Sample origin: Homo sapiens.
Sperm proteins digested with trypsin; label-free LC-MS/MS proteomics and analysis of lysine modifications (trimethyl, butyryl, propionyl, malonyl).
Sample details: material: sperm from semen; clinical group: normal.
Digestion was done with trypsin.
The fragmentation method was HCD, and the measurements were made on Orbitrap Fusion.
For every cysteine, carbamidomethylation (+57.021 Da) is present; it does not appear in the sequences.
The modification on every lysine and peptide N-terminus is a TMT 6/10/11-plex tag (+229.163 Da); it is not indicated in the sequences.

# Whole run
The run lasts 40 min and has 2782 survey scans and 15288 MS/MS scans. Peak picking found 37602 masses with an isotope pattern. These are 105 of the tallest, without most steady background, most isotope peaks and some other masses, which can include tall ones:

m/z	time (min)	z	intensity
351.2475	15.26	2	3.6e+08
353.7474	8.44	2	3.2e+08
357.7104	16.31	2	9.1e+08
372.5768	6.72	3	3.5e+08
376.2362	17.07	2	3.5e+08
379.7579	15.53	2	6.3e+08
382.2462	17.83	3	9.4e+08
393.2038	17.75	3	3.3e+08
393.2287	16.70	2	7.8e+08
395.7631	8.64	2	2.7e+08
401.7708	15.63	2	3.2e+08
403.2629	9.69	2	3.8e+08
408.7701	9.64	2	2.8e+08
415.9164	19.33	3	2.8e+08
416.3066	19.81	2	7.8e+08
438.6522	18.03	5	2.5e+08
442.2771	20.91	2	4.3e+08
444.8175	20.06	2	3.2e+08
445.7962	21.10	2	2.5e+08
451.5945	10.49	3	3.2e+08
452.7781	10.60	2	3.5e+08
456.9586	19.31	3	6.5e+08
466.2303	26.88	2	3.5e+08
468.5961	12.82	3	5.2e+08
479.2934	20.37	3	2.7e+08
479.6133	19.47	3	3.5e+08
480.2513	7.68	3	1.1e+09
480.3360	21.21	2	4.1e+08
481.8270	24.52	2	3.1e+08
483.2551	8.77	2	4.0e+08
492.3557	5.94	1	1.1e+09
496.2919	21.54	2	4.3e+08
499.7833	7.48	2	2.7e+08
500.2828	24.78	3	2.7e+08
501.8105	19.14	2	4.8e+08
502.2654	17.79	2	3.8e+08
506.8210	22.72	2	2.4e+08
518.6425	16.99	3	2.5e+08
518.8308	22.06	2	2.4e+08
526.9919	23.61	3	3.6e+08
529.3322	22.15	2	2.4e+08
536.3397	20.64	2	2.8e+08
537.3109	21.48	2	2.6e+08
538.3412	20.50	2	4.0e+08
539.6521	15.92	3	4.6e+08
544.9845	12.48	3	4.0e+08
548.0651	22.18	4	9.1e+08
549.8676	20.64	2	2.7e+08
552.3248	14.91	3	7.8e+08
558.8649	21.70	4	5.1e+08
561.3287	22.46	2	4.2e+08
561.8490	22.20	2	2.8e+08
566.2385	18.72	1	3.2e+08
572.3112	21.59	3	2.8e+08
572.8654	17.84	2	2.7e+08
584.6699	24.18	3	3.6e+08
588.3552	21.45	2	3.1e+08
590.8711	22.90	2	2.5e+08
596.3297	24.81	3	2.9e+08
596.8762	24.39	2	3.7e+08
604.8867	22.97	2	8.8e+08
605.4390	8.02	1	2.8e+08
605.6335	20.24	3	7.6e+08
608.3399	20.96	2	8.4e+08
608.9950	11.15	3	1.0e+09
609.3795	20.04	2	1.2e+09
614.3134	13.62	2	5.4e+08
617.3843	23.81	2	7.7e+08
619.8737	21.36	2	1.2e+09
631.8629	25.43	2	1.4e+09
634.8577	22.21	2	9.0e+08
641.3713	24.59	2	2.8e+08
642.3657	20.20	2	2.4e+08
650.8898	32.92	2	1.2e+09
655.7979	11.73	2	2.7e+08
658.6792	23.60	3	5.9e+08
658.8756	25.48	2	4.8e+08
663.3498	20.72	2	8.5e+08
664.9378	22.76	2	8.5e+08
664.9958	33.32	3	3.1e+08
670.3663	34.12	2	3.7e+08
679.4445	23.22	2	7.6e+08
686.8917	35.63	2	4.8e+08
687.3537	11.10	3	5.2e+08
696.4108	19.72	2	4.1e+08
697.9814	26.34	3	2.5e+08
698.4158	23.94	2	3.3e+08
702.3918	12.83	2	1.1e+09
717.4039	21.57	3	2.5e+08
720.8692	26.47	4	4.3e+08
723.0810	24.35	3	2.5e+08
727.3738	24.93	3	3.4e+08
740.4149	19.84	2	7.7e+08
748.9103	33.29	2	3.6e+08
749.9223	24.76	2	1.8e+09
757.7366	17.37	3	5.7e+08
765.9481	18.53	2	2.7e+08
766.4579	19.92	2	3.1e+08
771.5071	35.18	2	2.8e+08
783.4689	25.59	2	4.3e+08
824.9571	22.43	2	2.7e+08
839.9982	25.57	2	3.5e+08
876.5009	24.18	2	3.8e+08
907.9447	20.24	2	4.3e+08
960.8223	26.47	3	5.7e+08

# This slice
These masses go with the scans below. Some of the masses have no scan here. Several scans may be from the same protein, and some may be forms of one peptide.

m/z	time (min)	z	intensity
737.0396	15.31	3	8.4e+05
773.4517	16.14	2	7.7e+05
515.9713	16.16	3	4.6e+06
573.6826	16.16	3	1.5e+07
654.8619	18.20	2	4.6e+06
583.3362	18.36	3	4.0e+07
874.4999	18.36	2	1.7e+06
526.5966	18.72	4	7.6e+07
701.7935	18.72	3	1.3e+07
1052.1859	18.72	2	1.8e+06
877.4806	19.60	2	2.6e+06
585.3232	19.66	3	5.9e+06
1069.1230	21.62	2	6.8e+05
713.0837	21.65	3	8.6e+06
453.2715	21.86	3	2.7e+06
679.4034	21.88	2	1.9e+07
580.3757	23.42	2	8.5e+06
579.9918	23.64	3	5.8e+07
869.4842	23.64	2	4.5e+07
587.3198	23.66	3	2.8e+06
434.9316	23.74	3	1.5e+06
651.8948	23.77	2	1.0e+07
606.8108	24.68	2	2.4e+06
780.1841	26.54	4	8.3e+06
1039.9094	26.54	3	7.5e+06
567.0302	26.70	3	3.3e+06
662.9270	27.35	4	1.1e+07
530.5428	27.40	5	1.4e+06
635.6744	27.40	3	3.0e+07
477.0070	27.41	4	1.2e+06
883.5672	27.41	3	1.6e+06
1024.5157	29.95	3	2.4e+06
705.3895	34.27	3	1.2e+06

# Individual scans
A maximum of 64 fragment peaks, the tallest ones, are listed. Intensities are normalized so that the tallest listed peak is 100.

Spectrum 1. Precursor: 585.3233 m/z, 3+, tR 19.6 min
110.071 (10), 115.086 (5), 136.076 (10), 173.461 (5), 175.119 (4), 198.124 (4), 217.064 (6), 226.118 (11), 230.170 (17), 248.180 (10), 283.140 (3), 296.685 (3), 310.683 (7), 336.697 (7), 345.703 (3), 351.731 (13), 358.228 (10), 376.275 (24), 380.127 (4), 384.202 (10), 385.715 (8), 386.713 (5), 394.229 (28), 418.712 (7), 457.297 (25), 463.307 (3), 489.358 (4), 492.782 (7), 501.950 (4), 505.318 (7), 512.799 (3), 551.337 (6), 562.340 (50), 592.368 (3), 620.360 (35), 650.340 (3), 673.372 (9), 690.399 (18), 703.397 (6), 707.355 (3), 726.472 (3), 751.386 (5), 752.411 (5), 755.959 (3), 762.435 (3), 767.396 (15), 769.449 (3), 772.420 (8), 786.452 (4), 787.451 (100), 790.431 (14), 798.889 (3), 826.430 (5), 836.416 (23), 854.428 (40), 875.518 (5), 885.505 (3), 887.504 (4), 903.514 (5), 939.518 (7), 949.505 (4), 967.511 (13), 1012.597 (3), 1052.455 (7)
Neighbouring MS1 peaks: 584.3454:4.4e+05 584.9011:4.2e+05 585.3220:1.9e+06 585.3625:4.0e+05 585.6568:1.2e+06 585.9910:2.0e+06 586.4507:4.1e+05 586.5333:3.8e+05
Fragment assignments:
- 136.076: imm. Y
- 198.124: internal PQ-CO
- 226.118: internal PQ
- 230.170: whole tag
- 283.140: internal PQG
- 336.697: y4-H2O++
- 345.703: y4++
- 358.228: b1
- 376.275: y1
- 385.715: y5-NH3++
- 394.229: y5++
- 457.297: b2
- 505.318: y2
- 562.340: y3
- 592.368: a3
- 620.360: b3
- 673.372: y4-NH3
- 690.399: y4
- 703.397: b4-CH4SO
- 767.396: b4
- 787.451: y5
- 790.431: b5-CH4SO
- 826.430: a5
- 836.416: b5-H2O
- 854.428: b5
- 903.514: b6-CH4SO
- 939.518: a6
- 949.505: b6-H2O
- 967.511: b6
Top candidate: QVYM(+15.99)SLPQGEK
Conf.: very strong

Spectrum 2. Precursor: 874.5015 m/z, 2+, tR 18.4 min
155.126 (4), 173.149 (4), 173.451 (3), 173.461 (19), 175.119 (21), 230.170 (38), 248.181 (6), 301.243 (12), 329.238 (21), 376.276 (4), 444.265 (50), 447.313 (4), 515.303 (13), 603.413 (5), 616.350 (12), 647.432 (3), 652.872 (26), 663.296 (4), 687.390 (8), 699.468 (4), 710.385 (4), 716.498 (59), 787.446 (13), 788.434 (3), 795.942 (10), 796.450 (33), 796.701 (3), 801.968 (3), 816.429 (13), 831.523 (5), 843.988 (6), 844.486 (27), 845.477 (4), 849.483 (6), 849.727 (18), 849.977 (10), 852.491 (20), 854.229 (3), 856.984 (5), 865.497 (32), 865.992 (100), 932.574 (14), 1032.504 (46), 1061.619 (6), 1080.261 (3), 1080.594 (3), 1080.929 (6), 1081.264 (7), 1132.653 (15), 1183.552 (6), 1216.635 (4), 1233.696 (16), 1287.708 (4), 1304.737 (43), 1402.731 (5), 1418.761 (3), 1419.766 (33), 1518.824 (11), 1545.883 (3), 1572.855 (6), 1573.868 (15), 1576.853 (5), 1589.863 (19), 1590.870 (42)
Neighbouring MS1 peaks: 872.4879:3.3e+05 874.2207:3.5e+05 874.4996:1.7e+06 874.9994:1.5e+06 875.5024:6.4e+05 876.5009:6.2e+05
Fragment assignments:
- 175.119: y1
- 230.170: whole tag
- 301.243: a1
- 329.238: b1
- 444.265: b2
- 515.303: b3
- 603.413: y3
- 616.350: b4
- 652.872: y10++
- 687.390: b5
- 699.468: y4-NH3
- 710.385: y11++
- 716.498: y4
- 787.446: b11++
- 788.434: a6
- 816.429: b6
- 831.523: y5
- 865.497: precursor-H2O++
- 865.992: precursor-NH3++
- 932.574: y6
- 1032.504: b8
- 1061.619: y7
- 1132.653: y8
- 1216.635: b10
- 1233.696: y9
- 1287.708: y10-NH3
- 1304.737: y10
- 1402.731: y11-NH3
- 1419.766: y11
Top candidate: VDATAETDLAKR
Conf.: very strong

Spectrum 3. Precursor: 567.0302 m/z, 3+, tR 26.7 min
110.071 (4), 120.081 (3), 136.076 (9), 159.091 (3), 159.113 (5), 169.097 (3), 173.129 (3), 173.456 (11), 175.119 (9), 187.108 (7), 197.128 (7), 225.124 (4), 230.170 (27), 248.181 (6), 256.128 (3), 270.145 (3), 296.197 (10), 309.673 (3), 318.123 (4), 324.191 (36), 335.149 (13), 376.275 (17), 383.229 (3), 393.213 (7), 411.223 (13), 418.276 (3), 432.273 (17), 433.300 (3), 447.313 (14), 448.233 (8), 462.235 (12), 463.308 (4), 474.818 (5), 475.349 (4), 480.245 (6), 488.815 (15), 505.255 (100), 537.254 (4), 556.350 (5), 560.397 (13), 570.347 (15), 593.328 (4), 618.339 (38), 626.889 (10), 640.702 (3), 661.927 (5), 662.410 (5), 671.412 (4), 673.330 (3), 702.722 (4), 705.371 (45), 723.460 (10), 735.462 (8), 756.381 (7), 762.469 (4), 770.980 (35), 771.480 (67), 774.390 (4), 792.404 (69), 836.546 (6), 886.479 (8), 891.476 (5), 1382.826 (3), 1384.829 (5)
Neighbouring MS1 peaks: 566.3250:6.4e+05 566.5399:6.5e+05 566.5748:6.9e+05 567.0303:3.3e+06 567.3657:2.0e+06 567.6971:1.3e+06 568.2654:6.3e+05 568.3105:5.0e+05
Fragment assignments:
- 120.081: imm. F
- 136.076: imm. Y
- 230.170: whole tag
- 376.275: y1
- 432.273: b3++
- 447.313: y2
- 488.815: b4++
- 560.397: y3
- 570.347: b5++
- 626.889: b6++
- 661.927: y7++
- 662.410: b7++
- 723.460: y4
- 836.546: y5
Top candidate: FKELYLAK
Conf.: very strong

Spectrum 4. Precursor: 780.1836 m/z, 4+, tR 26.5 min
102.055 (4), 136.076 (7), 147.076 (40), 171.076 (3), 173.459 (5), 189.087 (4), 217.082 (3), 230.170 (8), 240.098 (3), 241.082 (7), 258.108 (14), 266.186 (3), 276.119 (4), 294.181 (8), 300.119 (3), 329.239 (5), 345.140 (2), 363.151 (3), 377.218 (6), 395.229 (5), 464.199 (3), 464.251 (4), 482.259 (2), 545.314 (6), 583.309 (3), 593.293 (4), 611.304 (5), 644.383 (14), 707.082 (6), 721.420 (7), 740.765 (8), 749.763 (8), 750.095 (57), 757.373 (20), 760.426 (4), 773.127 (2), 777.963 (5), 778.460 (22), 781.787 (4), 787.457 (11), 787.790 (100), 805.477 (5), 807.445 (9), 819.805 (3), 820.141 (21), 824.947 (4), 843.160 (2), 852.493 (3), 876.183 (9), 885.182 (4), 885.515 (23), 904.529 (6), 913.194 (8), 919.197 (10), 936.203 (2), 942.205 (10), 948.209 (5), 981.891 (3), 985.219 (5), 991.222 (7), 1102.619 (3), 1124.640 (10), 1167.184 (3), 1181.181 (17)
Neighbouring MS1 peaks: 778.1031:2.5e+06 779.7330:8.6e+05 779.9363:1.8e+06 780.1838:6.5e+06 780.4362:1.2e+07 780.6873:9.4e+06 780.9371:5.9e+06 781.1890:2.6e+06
Fragment assignments:
- 102.055: imm. E
- 136.076: imm. Y
- 147.076: y1
- 171.076: internal TS-H2O
- 189.087: internal TS
- 217.082: internal SE
- 230.170: whole tag
- 258.108: y2-H2O
- 276.119: y2
- 294.181: internal PPV
- 329.239: b1
- 345.140: y3-H2O
- 363.151: y3
- 395.229: internal PPVT
- 464.199: y4
- 482.259: internal PPVTS
- 545.314: b3
- 611.304: internal PPVTSE
- 644.383: b4
- 707.082: b12+++
- 750.095: b13+++
- 757.373: y7
- 760.426: b9++
- 787.790: b14+++
- 807.445: b5
- 820.141: b15+++
- 824.947: b10++
- 852.493: b16+++
- 885.515: b17+++
- 919.197: b18+++
- 948.209: b19+++
- 991.222: b20+++
- 1124.640: b13++
- 1181.181: b14++
Top candidate: VSEVYPEKEELKELPPVTSEQ
Conf.: very strong

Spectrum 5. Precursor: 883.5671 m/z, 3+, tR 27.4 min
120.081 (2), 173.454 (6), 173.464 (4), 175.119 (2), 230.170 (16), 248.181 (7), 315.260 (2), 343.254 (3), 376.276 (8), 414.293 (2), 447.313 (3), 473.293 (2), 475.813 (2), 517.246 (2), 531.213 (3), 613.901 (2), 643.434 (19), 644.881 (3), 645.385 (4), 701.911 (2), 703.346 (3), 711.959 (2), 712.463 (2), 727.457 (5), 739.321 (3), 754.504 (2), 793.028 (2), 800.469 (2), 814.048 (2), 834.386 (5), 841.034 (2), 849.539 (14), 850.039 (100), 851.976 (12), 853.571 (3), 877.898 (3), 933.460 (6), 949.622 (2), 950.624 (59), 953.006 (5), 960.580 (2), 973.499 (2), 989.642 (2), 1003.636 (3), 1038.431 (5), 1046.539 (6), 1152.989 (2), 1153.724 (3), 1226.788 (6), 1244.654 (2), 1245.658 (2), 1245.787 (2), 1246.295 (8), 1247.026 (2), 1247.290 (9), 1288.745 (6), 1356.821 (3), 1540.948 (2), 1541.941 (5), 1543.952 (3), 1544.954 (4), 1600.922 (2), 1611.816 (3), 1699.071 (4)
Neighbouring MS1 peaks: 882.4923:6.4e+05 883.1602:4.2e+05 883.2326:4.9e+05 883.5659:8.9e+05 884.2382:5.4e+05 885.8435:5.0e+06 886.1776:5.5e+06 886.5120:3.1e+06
Fragment assignments:
- 230.170: whole tag
- 315.260: a1
- 343.254: b1
- 376.276: y1
- 414.293: b2
- 447.313: y2
- 473.293: internal KD
- 475.813: y7++
- 613.901: b7++
- 643.434: y4
- 711.959: y9++
- 712.463: y9++ isotope
- 754.504: b5
- 841.034: b9-H2O++
- 850.039: b9++
- 853.571: y6
- 877.898: precursor-NH3+++
- 950.624: y7
- 1003.636: b12++
- 1153.724: y15++
- 1226.788: b7
- 1699.071: b9
Top candidate: IANILKDKDPPIPVAK
Conf.: very strong
Probably co-isolated: DGDSVMVLPTIPEEEAKK, charge 3, m/z 882.49; its peaks: b3 517.246, b5 703.346, b6 834.386, b7 933.460, b8 1046.539, y7 1288.745

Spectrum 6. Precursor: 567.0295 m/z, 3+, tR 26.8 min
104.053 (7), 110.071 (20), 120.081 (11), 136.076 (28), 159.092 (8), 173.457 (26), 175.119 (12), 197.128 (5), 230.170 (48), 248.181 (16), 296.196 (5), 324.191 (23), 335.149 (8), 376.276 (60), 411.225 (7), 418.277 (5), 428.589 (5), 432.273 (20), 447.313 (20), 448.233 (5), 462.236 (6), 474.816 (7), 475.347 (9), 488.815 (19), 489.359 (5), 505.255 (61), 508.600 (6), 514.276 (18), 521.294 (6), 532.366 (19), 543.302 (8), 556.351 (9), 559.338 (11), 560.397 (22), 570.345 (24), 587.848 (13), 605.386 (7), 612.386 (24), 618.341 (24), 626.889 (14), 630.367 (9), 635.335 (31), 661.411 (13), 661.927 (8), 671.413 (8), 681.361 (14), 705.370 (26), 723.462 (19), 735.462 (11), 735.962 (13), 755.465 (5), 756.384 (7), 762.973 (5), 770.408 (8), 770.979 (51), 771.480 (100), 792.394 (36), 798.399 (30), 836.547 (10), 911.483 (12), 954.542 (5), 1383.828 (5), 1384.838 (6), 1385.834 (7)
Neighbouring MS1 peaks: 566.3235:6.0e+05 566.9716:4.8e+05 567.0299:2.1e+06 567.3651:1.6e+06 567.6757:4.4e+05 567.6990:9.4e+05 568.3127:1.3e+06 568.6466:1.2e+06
The same precursor as scan 3 and at about the same time. Recurring here: that scan's b5++, b6++, y1, y2, y3, y4, y5 and y7++.
Fragment assignments:
- 120.081: imm. F
- 136.076: imm. Y
- 230.170: whole tag
- 376.276: y1
- 432.273: b3++
- 447.313: y2
- 488.815: b4++
- 560.397: y3
- 570.345: b5++
- 626.889: b6++
- 661.927: y7++
- 723.462: y4
- 836.547: y5
Top candidate: FKELYLAK
Conf.: very strong

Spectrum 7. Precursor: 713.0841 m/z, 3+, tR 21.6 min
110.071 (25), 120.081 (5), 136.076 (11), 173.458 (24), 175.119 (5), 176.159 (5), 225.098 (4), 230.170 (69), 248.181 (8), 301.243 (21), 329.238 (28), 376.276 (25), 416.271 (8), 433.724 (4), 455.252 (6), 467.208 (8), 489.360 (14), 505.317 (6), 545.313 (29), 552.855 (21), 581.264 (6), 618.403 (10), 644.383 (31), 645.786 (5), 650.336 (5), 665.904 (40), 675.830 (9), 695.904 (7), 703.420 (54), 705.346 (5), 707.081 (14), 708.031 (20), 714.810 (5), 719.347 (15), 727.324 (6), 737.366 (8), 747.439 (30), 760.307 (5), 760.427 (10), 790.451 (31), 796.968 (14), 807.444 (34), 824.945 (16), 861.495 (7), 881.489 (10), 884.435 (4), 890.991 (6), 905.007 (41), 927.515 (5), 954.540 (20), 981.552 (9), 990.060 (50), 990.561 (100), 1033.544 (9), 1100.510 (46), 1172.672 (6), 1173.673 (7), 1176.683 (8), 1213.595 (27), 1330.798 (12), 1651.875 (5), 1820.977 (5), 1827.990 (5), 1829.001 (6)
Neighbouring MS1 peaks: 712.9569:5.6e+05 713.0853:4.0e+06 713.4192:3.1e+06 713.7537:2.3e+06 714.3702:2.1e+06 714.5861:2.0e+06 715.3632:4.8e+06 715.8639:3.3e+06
Relative to scan 4, the neutral mass is about 980.47 Da lighter. The peaks in common include that scan's b1, b3, b4, b5, b9++ and b10++.
Fragment assignments:
- 136.076: imm. Y
- 230.170: whole tag
- 301.243: a1
- 329.238: b1
- 376.276: y1
- 416.271: b2
- 489.360: y2
- 545.313: b3
- 552.855: y5++
- 618.403: y3
- 644.383: b4
- 665.904: y7++
- 695.904: b8++
- 707.081: precursor-H2O+++
- 747.439: y4
- 760.427: b9++
- 796.968: y9++
- 807.444: b5
- 824.945: b10++
- 861.495: y10++
- 881.489: b11++
- 905.007: y11++
- 1033.544: b7
- 1330.798: y7
Top candidate: VSEVYPEKEELK
Conf.: very strong

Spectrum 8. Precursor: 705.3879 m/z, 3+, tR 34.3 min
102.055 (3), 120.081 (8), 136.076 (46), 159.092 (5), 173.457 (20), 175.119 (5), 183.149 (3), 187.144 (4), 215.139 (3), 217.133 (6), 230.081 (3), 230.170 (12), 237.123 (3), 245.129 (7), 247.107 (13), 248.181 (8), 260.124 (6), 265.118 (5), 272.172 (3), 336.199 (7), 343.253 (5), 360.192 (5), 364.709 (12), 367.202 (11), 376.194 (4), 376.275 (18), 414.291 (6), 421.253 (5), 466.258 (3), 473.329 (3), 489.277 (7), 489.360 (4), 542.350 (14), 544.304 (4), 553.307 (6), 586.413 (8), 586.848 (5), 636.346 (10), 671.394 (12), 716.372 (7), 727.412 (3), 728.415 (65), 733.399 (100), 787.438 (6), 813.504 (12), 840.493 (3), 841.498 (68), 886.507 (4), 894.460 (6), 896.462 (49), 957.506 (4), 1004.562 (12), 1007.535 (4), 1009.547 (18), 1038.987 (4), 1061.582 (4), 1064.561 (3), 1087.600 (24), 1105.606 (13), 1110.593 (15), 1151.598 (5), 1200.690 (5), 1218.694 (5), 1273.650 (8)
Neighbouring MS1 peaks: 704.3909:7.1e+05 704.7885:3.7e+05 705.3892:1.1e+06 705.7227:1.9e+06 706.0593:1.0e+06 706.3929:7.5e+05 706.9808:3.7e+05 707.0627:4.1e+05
Fragment assignments:
- 102.055: imm. E
- 120.081: imm. F
- 136.076: imm. Y
- 175.119: y1
- 187.144: internal TL-CO
- 215.139: internal TL
- 217.133: internal PF-CO
- 230.170: whole tag
- 237.123: internal YT-CO
- 245.129: internal PF
- 247.107: internal YT-H2O
- 265.118: internal YT
- 343.253: b1
- 367.202: y6++
- 376.194: y3
- 414.291: b2
- 489.277: y4
- 542.350: b3
- 636.346: y5
- 671.394: b4
- 716.372: y6-NH3
- 728.415: b5
- 733.399: y6
- 813.504: a6
- 841.498: b6
- 896.462: y7
- 1004.562: b7
- 1009.547: y8
- 1087.600: b8-H2O
- 1105.606: b8
- 1110.593: y9
- 1200.690: b9-H2O
- 1218.694: b9
- 1273.650: y10
Top candidate: LAQEGIYTLYPFINSR
Conf.: very strong

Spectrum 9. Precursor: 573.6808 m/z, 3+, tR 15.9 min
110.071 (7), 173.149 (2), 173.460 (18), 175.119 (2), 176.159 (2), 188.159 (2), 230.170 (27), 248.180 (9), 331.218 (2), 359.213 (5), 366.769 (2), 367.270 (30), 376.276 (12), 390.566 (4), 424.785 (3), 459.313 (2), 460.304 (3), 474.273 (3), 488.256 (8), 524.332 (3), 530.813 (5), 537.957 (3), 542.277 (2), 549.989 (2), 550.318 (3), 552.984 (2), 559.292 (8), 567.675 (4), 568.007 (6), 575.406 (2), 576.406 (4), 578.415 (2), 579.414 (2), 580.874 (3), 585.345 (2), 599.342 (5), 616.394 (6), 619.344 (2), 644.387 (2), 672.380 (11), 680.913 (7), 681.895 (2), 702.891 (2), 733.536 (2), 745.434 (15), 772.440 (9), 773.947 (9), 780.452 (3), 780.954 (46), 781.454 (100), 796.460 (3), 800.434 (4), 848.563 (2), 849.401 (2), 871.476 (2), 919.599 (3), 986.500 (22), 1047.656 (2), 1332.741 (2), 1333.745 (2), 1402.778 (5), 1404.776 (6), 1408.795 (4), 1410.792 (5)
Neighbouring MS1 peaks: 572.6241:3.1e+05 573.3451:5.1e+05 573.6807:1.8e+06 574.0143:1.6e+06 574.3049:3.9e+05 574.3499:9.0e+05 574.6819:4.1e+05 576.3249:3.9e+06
Fragment assignments:
- 230.170: whole tag
- 331.218: a1
- 359.213: b1
- 367.270: y2++
- 376.276: y1
- 424.785: y3++
- 460.304: y4++
- 488.256: b2
- 524.332: y5++
- 559.292: b3
- 567.675: precursor-H2O+++
- 568.007: precursor-NH3+++
- 580.874: y6++
- 616.394: y7++
- 672.380: b4
- 680.913: y8++
- 733.536: y2
- 772.440: a5
- 800.434: b5
- 848.563: y3
- 871.476: b6
- 919.599: y4
- 986.500: b7
- 1047.656: y5
Top candidate: EEALQADKK
Conf.: very strong

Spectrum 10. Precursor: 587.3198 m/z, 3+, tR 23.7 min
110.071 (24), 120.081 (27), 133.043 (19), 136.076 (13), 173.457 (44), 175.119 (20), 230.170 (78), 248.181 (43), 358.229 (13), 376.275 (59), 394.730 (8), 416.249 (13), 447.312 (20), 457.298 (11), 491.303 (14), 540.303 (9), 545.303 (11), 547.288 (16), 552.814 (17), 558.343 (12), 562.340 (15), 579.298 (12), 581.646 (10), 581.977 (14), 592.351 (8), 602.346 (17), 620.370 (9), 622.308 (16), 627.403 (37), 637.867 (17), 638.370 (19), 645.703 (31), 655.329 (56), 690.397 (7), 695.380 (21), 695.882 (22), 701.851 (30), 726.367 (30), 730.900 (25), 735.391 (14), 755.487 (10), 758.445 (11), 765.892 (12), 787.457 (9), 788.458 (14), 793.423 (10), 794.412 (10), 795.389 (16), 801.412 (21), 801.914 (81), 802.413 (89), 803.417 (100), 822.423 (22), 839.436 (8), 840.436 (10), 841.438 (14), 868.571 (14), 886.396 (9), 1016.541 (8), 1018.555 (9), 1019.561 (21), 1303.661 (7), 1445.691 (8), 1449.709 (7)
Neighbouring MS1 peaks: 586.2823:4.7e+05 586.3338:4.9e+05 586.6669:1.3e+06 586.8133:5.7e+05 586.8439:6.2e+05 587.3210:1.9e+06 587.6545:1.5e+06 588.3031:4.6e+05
Fragment assignments: nothing assigned
Top candidate: none found

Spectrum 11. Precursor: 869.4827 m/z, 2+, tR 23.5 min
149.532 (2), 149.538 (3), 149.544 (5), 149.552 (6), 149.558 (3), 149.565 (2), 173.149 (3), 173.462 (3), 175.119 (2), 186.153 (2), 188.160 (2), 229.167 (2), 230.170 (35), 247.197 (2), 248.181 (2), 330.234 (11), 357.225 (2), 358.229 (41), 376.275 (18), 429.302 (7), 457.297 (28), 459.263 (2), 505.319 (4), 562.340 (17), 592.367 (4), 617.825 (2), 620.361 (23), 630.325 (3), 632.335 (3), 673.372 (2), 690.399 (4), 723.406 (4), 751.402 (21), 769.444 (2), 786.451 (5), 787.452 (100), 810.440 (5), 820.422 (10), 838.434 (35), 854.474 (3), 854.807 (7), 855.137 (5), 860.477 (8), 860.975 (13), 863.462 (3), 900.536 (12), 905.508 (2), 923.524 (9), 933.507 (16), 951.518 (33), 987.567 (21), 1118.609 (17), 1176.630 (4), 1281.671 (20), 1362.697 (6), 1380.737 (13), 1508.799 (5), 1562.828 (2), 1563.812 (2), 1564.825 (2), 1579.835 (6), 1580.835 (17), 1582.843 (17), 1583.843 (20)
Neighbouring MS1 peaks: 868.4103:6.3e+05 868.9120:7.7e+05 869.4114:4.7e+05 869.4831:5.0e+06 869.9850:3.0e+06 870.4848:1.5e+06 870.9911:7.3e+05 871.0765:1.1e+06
Relative to scan 1, the neutral mass is about 16.00 Da lighter. Recurring here: scan 1's b1, b2, b3, y1, y2, y3, y4 and y5. Shifted by that mass: that scan's b4 to 751.402, b5 to 838.434, b6 to 951.518.
Fragment assignments:
- 230.170: whole tag
- 330.234: a1
- 358.229: b1
- 376.275: y1
- 429.302: a2
- 457.297: b2
- 505.319: y2
- 562.340: y3
- 592.367: a3
- 620.361: b3
- 632.335: y9-H2O++
- 673.372: y4-NH3
- 690.399: y4
- 723.406: a4
- 751.402: b4
- 769.444: y5-H2O
- 787.452: y5
- 810.440: a5
- 820.422: b5-H2O
- 838.434: b5
- 860.477: precursor-H2O++
- 860.975: precursor-NH3++
- 900.536: y6
- 923.524: a6
- 933.507: b6-H2O
- 951.518: b6
- 987.567: y7
- 1118.609: y8
- 1176.630: b8
- 1281.671: y9
- 1362.697: b10
- 1380.737: y10
Top candidate: QVYMSLPQGEK
Conf.: very strong

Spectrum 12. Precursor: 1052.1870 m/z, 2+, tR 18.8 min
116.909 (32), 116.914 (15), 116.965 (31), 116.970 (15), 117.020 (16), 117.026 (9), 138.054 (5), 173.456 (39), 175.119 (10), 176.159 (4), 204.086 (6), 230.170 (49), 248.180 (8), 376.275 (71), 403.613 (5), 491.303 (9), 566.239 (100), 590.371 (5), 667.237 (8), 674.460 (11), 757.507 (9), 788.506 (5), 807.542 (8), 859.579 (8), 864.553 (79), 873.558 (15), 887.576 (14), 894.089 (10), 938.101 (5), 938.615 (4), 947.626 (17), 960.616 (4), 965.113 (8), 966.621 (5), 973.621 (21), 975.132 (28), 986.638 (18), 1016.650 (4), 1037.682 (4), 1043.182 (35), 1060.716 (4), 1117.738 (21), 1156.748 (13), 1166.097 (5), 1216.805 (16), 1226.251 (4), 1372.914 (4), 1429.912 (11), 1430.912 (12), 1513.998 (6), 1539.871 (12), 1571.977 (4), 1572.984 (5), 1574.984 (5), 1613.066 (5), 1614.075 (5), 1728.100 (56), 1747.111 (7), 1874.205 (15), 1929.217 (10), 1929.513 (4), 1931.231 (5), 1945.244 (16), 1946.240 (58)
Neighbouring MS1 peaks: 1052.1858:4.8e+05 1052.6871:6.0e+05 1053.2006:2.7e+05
Fragment assignments:
- 230.170: whole tag
- 376.275: y1
- 491.303: y2
- 590.371: y3
- 674.460: b2
- 757.507: b9++
- 788.506: b4
- 859.579: a5
- 864.553: b11++
- 887.576: b5
- 894.089: y11++
- 947.626: y4
- 986.638: b6
- 1043.182: precursor-H2O++
- 1060.716: y5
- 1117.738: y6
- 1156.748: b8
- 1216.805: y7
- 1429.912: y10
- 1430.912: y10 isotope
- 1513.998: b9
- 1613.066: b10
- 1614.075: b10 isotope
- 1728.100: b11
Top candidate: SKGGVVGIKVDK
Conf.: very strong

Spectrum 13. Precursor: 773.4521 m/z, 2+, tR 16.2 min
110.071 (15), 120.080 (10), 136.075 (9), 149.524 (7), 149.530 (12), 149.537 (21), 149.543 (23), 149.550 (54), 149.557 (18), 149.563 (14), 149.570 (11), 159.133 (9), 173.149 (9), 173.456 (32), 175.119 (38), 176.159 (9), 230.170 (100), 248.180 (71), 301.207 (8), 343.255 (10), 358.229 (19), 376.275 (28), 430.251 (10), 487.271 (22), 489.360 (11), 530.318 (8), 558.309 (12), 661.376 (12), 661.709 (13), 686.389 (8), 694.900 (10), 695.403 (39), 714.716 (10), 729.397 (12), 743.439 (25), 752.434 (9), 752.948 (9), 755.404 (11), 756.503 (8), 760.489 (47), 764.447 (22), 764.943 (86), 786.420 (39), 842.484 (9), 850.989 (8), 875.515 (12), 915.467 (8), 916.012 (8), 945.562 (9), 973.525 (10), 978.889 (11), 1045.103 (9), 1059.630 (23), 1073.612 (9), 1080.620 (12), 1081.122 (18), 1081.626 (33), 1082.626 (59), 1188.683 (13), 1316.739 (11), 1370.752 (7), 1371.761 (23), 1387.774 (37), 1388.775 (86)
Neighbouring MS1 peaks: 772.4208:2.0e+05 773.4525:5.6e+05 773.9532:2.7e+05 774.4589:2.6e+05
Fragment assignments:
- 175.119: y1
- 230.170: whole tag
- 358.229: b1
- 487.271: b2
- 530.318: y7++
- 558.309: b3
- 760.489: y4
- 764.447: precursor-H2O++
- 764.943: precursor-NH3++
- 786.420: b5
- 875.515: y5
- 915.467: b6
- 1059.630: y7
- 1188.683: y8
Top candidate: QEAIDEVKR
Conf.: very strong

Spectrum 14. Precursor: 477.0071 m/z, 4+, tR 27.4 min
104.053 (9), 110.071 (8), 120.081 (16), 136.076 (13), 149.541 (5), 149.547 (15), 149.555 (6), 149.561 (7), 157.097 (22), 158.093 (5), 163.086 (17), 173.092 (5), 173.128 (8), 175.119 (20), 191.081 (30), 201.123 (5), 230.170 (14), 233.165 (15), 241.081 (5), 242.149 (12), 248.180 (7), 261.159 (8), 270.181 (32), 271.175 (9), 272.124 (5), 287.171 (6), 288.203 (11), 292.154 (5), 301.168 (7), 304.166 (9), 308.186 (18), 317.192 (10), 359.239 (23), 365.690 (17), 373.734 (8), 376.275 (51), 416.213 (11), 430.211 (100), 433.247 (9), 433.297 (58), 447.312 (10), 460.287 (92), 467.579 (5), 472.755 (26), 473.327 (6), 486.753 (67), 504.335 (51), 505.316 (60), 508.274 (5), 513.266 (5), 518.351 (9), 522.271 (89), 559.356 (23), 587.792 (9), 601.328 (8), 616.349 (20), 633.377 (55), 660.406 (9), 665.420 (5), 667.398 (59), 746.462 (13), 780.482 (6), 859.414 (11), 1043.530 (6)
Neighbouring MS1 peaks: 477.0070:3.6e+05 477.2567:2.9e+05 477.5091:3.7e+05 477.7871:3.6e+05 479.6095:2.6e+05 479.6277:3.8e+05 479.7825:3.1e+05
Fragment assignments:
- 104.053: imm. M
- 110.071: imm. H
- 120.081: imm. F
- 158.093: y1-NH3
- 173.092: internal AT
- 173.128: internal TV-CO
- 175.119: y1
- 201.123: internal TV
- 230.170: whole tag
- 271.175: y2-NH3
- 288.203: y2
- 301.168: b3++
- 359.239: y3
- 365.690: b4++
- 430.211: b5++
- 460.287: y4
- 472.755: precursor-NH3++++
- 486.753: b6++
- 513.266: b7-H2O++
- 522.271: b7++
- 559.356: y5
- 587.792: b8++
- 601.328: b3
- 660.406: y6
- 859.414: b5
- 1043.530: b7
Top candidate: FSHEEIAMATVTALR
Conf.: very strong

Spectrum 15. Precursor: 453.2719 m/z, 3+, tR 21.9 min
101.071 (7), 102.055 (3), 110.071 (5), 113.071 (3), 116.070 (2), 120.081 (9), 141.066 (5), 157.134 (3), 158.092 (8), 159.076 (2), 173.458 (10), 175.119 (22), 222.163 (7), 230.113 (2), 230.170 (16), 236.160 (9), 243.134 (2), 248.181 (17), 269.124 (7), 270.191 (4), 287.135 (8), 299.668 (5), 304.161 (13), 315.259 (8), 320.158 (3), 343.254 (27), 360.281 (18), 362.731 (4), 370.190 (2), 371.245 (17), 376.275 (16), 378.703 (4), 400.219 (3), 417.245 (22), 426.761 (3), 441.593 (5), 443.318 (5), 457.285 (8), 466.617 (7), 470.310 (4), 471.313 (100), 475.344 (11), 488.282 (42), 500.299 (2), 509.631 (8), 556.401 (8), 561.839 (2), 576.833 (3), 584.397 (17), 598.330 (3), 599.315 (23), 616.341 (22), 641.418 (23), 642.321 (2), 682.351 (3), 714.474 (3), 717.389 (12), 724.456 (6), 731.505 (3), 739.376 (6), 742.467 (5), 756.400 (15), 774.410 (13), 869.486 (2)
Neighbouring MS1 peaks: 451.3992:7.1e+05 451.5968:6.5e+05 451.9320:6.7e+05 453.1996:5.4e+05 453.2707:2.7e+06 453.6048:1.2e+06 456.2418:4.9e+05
Fragment assignments:
- 101.071: imm. Q
- 102.055: imm. E
- 141.066: internal GT-H2O
- 158.092: y1-NH3
- 159.076: internal GT
- 175.119: y1
- 230.113: internal TQ
- 230.170: whole tag
- 243.134: internal IE
- 287.135: y2-NH3
- 299.668: y5-H2O++
- 304.161: y2
- 315.259: a1
- 343.254: b1
- 378.703: y7-H2O++
- 400.219: y3-NH3
- 417.245: y3
- 443.318: a2
- 471.313: b2
- 488.282: y4
- 556.401: a3
- 584.397: b3
- 598.330: y5-H2O
- 599.315: y5-NH3
- 616.341: y5
- 641.418: b4
- 714.474: a5
- 717.389: y6
- 724.456: b5-H2O
- 742.467: b5
- 756.400: y7-H2O
- 774.410: y7
- 869.486: y8-H2O
Top candidate: IQIGTQAIER
Conf.: very strong

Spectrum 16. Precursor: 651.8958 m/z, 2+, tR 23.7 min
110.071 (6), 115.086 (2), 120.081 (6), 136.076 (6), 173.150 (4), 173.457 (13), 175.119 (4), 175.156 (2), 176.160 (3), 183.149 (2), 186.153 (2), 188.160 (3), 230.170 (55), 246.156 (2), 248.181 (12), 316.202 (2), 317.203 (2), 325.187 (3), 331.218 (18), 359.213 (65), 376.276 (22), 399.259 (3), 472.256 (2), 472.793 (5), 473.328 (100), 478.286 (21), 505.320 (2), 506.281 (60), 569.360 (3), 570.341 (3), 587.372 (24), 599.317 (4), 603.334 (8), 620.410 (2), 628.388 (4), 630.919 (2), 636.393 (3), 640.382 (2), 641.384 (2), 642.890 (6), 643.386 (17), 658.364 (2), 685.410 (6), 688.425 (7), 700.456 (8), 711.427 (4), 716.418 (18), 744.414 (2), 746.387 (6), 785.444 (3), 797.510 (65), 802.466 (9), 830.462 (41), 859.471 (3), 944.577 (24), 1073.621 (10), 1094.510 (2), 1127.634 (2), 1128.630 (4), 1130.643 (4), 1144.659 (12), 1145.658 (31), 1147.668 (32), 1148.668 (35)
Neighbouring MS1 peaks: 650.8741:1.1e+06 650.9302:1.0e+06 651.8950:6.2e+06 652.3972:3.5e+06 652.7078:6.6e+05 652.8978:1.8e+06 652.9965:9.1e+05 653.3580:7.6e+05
Fragment assignments:
- 120.081: imm. F
- 230.170: whole tag
- 325.187: internal PLN
- 331.218: a1
- 359.213: b1
- 376.276: y1
- 399.259: y5++
- 472.256: internal FPLN
- 472.793: y6++
- 473.328: y2
- 478.286: a2
- 506.281: b2
- 569.360: y3-H2O
- 570.341: y3-NH3
- 587.372: y3
- 603.334: b3
- 642.890: precursor-H2O++
- 643.386: precursor-NH3++
- 688.425: a4
- 700.456: y4
- 716.418: b4
- 797.510: y5
- 802.466: a5
- 830.462: b5
- 944.577: y6
Top candidate: EFPLNPK
Conf.: very strong

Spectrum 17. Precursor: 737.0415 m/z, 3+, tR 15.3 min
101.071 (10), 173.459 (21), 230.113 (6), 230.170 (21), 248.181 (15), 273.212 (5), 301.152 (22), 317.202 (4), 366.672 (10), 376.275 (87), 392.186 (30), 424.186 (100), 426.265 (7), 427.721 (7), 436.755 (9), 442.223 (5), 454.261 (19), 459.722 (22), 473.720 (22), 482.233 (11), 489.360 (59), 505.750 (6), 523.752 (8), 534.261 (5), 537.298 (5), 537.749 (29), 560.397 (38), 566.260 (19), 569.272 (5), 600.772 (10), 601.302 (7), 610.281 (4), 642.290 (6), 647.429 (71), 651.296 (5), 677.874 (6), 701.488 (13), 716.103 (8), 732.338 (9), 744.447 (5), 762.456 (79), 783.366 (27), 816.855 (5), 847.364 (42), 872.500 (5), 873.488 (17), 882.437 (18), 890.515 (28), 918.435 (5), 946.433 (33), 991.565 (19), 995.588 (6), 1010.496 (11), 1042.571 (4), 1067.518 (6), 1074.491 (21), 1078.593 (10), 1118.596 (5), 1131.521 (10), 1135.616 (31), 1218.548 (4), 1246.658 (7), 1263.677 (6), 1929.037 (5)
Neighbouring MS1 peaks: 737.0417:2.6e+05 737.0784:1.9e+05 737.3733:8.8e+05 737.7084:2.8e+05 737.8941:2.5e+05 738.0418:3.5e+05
Fragment assignments:
- 101.071: imm. Q
- 230.113: internal TQ
- 230.170: whole tag
- 301.152: b3++
- 317.202: b1
- 366.672: b4++
- 376.275: y1
- 424.186: b5++
- 426.265: a2
- 436.755: y6-H2O++
- 454.261: b2
- 473.720: b6++
- 489.360: y2
- 537.298: b3-CH4SO
- 537.749: b7++
- 560.397: y3
- 566.260: b8++
- 600.772: b9-H2O++
- 601.302: b3
- 647.429: y4
- 651.296: b10-H2O++
- 732.338: b4
- 744.447: y5-H2O
- 762.456: y5
- 783.366: b5-CH4SO
- 847.364: b5
- 872.500: y6-H2O
- 873.488: y6-NH3
- 882.437: b6-CH4SO
- 890.515: y6
- 918.435: a6
- 946.433: b6
- 991.565: y7
- 1010.496: b7-CH4SO
- 1067.518: b8-CH4SO
- 1074.491: b7
- 1078.593: y8
- 1118.596: y9-NH3
- 1131.521: b8
- 1135.616: y9
- 1218.548: b9
- 1246.658: y10-NH3
- 1263.677: y10
Top candidate: SHM(+15.99)MDVQGSTQDSAIK
Conf.: very strong

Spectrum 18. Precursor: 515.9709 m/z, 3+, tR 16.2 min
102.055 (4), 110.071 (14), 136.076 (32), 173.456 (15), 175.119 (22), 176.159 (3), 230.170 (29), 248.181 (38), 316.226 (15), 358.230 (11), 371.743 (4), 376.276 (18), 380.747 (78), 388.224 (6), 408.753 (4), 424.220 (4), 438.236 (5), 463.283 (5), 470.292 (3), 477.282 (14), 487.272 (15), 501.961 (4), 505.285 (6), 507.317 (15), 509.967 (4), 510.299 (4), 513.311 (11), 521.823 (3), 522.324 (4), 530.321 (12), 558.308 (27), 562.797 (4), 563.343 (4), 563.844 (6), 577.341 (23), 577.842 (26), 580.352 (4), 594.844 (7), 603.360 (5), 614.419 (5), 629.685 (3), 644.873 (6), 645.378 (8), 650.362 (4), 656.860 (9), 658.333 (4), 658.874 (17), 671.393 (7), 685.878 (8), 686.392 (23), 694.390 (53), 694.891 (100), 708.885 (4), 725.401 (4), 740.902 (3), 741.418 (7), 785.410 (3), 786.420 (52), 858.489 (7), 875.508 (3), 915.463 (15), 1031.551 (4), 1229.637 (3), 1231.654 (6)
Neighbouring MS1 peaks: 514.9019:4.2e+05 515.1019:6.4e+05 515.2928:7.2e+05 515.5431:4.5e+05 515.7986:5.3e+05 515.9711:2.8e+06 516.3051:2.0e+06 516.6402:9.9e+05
Same neutral mass as scan 13, at another charge and at about the same time. The peaks in common include that scan's b1, b2, b3, b5, b6, y1, y5 and y7++.
Fragment assignments:
- 102.055: imm. E
- 175.119: y1
- 230.170: whole tag
- 316.226: y3++
- 358.230: b1
- 371.743: y4-H2O++
- 380.747: y4++
- 487.272: b2
- 509.967: precursor-H2O+++
- 510.299: precursor-NH3+++
- 530.321: y7++
- 558.308: b3
- 594.844: y8++
- 614.419: y3-NH3
- 671.393: b4
- 686.392: b8++
- 786.420: b5
- 858.489: y5-NH3
- 875.508: y5
- 915.463: b6
Top candidate: QEAIDEVKR
Conf.: very strong

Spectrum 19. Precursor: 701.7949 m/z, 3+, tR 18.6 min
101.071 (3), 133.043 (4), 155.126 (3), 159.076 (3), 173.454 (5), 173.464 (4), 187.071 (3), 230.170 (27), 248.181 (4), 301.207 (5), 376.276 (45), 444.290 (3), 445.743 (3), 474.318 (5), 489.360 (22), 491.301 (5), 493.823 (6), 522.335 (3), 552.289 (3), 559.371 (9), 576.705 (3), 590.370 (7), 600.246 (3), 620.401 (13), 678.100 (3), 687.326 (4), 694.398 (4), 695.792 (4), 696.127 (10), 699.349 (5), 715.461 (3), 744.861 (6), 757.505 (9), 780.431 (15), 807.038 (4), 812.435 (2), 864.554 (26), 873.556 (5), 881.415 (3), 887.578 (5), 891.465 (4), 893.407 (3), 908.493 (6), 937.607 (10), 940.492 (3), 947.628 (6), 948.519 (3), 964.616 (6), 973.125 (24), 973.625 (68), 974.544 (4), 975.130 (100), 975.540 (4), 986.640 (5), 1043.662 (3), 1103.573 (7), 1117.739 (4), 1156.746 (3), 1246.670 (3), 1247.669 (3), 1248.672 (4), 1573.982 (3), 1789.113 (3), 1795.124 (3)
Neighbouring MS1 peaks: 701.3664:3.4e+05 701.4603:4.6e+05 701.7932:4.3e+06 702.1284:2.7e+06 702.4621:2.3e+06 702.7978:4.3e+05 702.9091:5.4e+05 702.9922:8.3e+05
Same neutral mass as scan 12, in a different charge state and at about the same time. The peaks in common include scan 12's b8, b9++, b11++, y1, y2, y3, y4 and y6.
Fragment assignments:
- 230.170: whole tag
- 376.276: y1
- 444.290: b5++
- 474.318: y4++
- 491.301: y2
- 493.823: b6++
- 522.335: b7++
- 559.371: y6++
- 590.370: y3
- 695.792: precursor-H2O+++
- 715.461: y10++
- 757.505: b9++
- 807.038: b10++
- 864.554: b11++
- 887.578: b5
- 947.628: y4
- 986.640: b6
- 1043.662: b7
- 1117.739: y6
- 1156.746: b8
Top candidate: SKGGVVGIKVDK
Conf.: very strong

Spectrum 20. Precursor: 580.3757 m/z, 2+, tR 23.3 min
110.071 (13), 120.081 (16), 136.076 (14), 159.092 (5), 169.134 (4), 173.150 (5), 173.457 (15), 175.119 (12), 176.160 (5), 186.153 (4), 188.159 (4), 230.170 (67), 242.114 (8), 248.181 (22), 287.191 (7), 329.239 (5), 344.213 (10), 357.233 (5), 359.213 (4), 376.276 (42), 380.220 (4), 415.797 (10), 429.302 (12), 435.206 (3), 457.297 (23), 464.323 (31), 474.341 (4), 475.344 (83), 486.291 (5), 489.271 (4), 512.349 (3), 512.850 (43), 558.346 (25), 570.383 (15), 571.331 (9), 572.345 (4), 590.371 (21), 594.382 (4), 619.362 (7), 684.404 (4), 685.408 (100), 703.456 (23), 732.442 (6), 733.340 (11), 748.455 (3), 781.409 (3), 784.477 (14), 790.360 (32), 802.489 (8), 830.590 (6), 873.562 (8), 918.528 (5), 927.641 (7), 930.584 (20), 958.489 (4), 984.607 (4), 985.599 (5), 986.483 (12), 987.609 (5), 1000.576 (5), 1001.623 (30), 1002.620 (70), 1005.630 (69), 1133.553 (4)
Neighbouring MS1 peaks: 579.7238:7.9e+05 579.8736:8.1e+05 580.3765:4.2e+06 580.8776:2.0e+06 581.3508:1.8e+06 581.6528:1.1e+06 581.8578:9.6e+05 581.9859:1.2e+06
Fragment assignments:
- 230.170: whole tag
- 287.191: b1
- 344.213: b2
- 376.276: y1
- 429.302: a3
- 457.297: b3
- 475.344: y2
- 570.383: b4
- 590.371: y3
- 685.408: b5
- 703.456: y4
- 784.477: b6
- 873.562: y6
Top candidate: GGILDVK
Conf.: very strong

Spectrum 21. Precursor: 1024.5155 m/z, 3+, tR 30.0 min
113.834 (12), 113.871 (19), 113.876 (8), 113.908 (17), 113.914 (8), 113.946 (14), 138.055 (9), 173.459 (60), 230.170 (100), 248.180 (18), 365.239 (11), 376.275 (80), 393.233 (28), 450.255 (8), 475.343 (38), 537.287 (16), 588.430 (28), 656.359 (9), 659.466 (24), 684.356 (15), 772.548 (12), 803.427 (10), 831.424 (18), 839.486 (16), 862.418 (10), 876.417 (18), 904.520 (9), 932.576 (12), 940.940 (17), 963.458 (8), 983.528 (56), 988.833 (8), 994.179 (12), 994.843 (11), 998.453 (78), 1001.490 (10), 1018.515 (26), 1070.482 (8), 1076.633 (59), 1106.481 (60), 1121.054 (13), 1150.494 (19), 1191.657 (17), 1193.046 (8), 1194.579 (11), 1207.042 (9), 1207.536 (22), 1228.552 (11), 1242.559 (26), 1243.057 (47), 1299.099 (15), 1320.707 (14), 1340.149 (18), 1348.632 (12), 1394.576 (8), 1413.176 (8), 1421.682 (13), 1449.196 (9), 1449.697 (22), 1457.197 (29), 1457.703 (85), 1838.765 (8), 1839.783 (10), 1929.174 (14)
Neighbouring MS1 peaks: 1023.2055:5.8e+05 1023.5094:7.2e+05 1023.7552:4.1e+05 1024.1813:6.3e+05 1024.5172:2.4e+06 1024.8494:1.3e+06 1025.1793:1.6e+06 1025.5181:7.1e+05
Fragment assignments:
- 230.170: whole tag
- 365.239: a1
- 376.275: y1
- 393.233: b1
- 450.255: b2
- 475.343: y2
- 537.287: b3
- 588.430: y3
- 656.359: a4
- 659.466: y4
- 684.356: b4
- 772.548: y5
- 803.427: a5
- 831.424: b5
- 839.486: y11++
- 876.417: b11++
- 932.576: y6
- 940.940: b12++
- 983.528: y14++
- 998.453: b13++
- 1018.515: precursor-H2O+++
- 1070.482: b15++
- 1076.633: y8
- 1106.481: b7
- 1121.054: y16++
- 1150.494: b16++
- 1191.657: y9
- 1207.042: b17++
- 1207.536: b17++ isotope
- 1242.559: b18++
- 1243.057: b18++ isotope
- 1299.099: b19++
- 1320.707: y10
- 1340.149: y20++
- 1348.632: b20++
- 1394.576: b10
Top candidate: YGSFFCDCGAKEDGSCLALVK
Conf.: very strong

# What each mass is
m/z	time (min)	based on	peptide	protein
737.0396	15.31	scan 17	SHM(+15.99)MDVQGSTQDSAIK	PDIA4
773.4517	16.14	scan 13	QEAIDEVKR	RABEP1
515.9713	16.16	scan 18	QEAIDEVKR	RABEP1
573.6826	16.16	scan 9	EEALQADKK	UBR4
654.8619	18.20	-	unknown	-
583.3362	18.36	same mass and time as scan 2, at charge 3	VDATAETDLAKR	PDIA4
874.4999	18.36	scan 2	VDATAETDLAKR	PDIA4
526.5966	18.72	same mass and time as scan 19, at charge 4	SKGGVVGIKVDK	ALDOA
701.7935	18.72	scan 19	SKGGVVGIKVDK	ALDOA
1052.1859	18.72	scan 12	SKGGVVGIKVDK	ALDOA
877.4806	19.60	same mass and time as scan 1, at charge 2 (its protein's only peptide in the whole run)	QVYM(+15.99)SLPQGEK	GLUL (rests on one peptide)
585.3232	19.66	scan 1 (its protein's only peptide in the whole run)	QVYM(+15.99)SLPQGEK	GLUL (rests on one peptide)
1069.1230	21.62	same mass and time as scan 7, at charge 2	VSEVYPEKEELK	SLC2A5
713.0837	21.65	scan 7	VSEVYPEKEELK	SLC2A5
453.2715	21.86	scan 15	IQIGTQAIER	UBR4
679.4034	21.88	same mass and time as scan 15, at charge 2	IQIGTQAIER	UBR4
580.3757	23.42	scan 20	GGILDVK	DNAH2
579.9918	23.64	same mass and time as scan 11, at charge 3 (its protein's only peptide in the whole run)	QVYMSLPQGEK	GLUL (rests on one peptide)
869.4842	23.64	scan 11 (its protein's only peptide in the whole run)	QVYMSLPQGEK	GLUL (rests on one peptide)
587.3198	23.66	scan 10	unknown	-
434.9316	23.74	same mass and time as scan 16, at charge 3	EFPLNPK	DNAH2
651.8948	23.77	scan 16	EFPLNPK	DNAH2
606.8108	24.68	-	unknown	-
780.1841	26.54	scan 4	VSEVYPEKEELKELPPVTSEQ	SLC2A5
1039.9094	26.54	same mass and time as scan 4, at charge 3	VSEVYPEKEELKELPPVTSEQ	SLC2A5
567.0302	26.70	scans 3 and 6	FKELYLAK	RABEP1
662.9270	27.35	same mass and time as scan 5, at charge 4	IANILKDKDPPIPVAK	PDIA4
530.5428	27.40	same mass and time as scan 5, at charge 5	IANILKDKDPPIPVAK	PDIA4
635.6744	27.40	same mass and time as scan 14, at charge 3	FSHEEIAMATVTALR	ALDOA
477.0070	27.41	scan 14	FSHEEIAMATVTALR	ALDOA
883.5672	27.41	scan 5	IANILKDKDPPIPVAK	PDIA4
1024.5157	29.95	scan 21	YGSFFCDCGAKEDGSCLALVK	UBR4
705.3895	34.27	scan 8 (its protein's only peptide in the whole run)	LAQEGIYTLYPFINSR	NSUN2 (rests on one peptide)

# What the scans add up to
- Scans 2, 5 and 17: 3 peptides of Protein disulfide-isomerase A4 (PDIA4, P13667). These scans cover residues 104-119, 235-246 and 371-386 of its 645 residues.
- Scans 3, 6, 13 and 18: 2 peptides of Rab GTPase-binding effector protein 1 (RABEP1, Q15276). These scans cover residues 46-53 and 100-108 of its 862 residues.
- Scans 4 and 7: 2 peptides of Solute carrier family 2, facilitated glucose transporter member 5 (SLC2A5, P22732). These scans cover residues 481-501 of its 501 residues.
- Scans 9, 15 and 21: 3 peptides of E3 ubiquitin-protein ligase UBR4 (UBR4, Q5T4S7). These scans cover residues 1709-1729, 2354-2363 and 2392-2400 of its 5183 residues.
- Scans 12, 14 and 19: 2 peptides of Fructose-bisphosphate aldolase A (ALDOA, P04075). These scans cover residues 100-111 and 244-258 of its 364 residues.
- Scans 16 and 20: 2 peptides of Dynein axonemal heavy chain 2 (DNAH2, Q9P225). These scans cover residues 443-449 and 2117-2123 of its 4427 residues.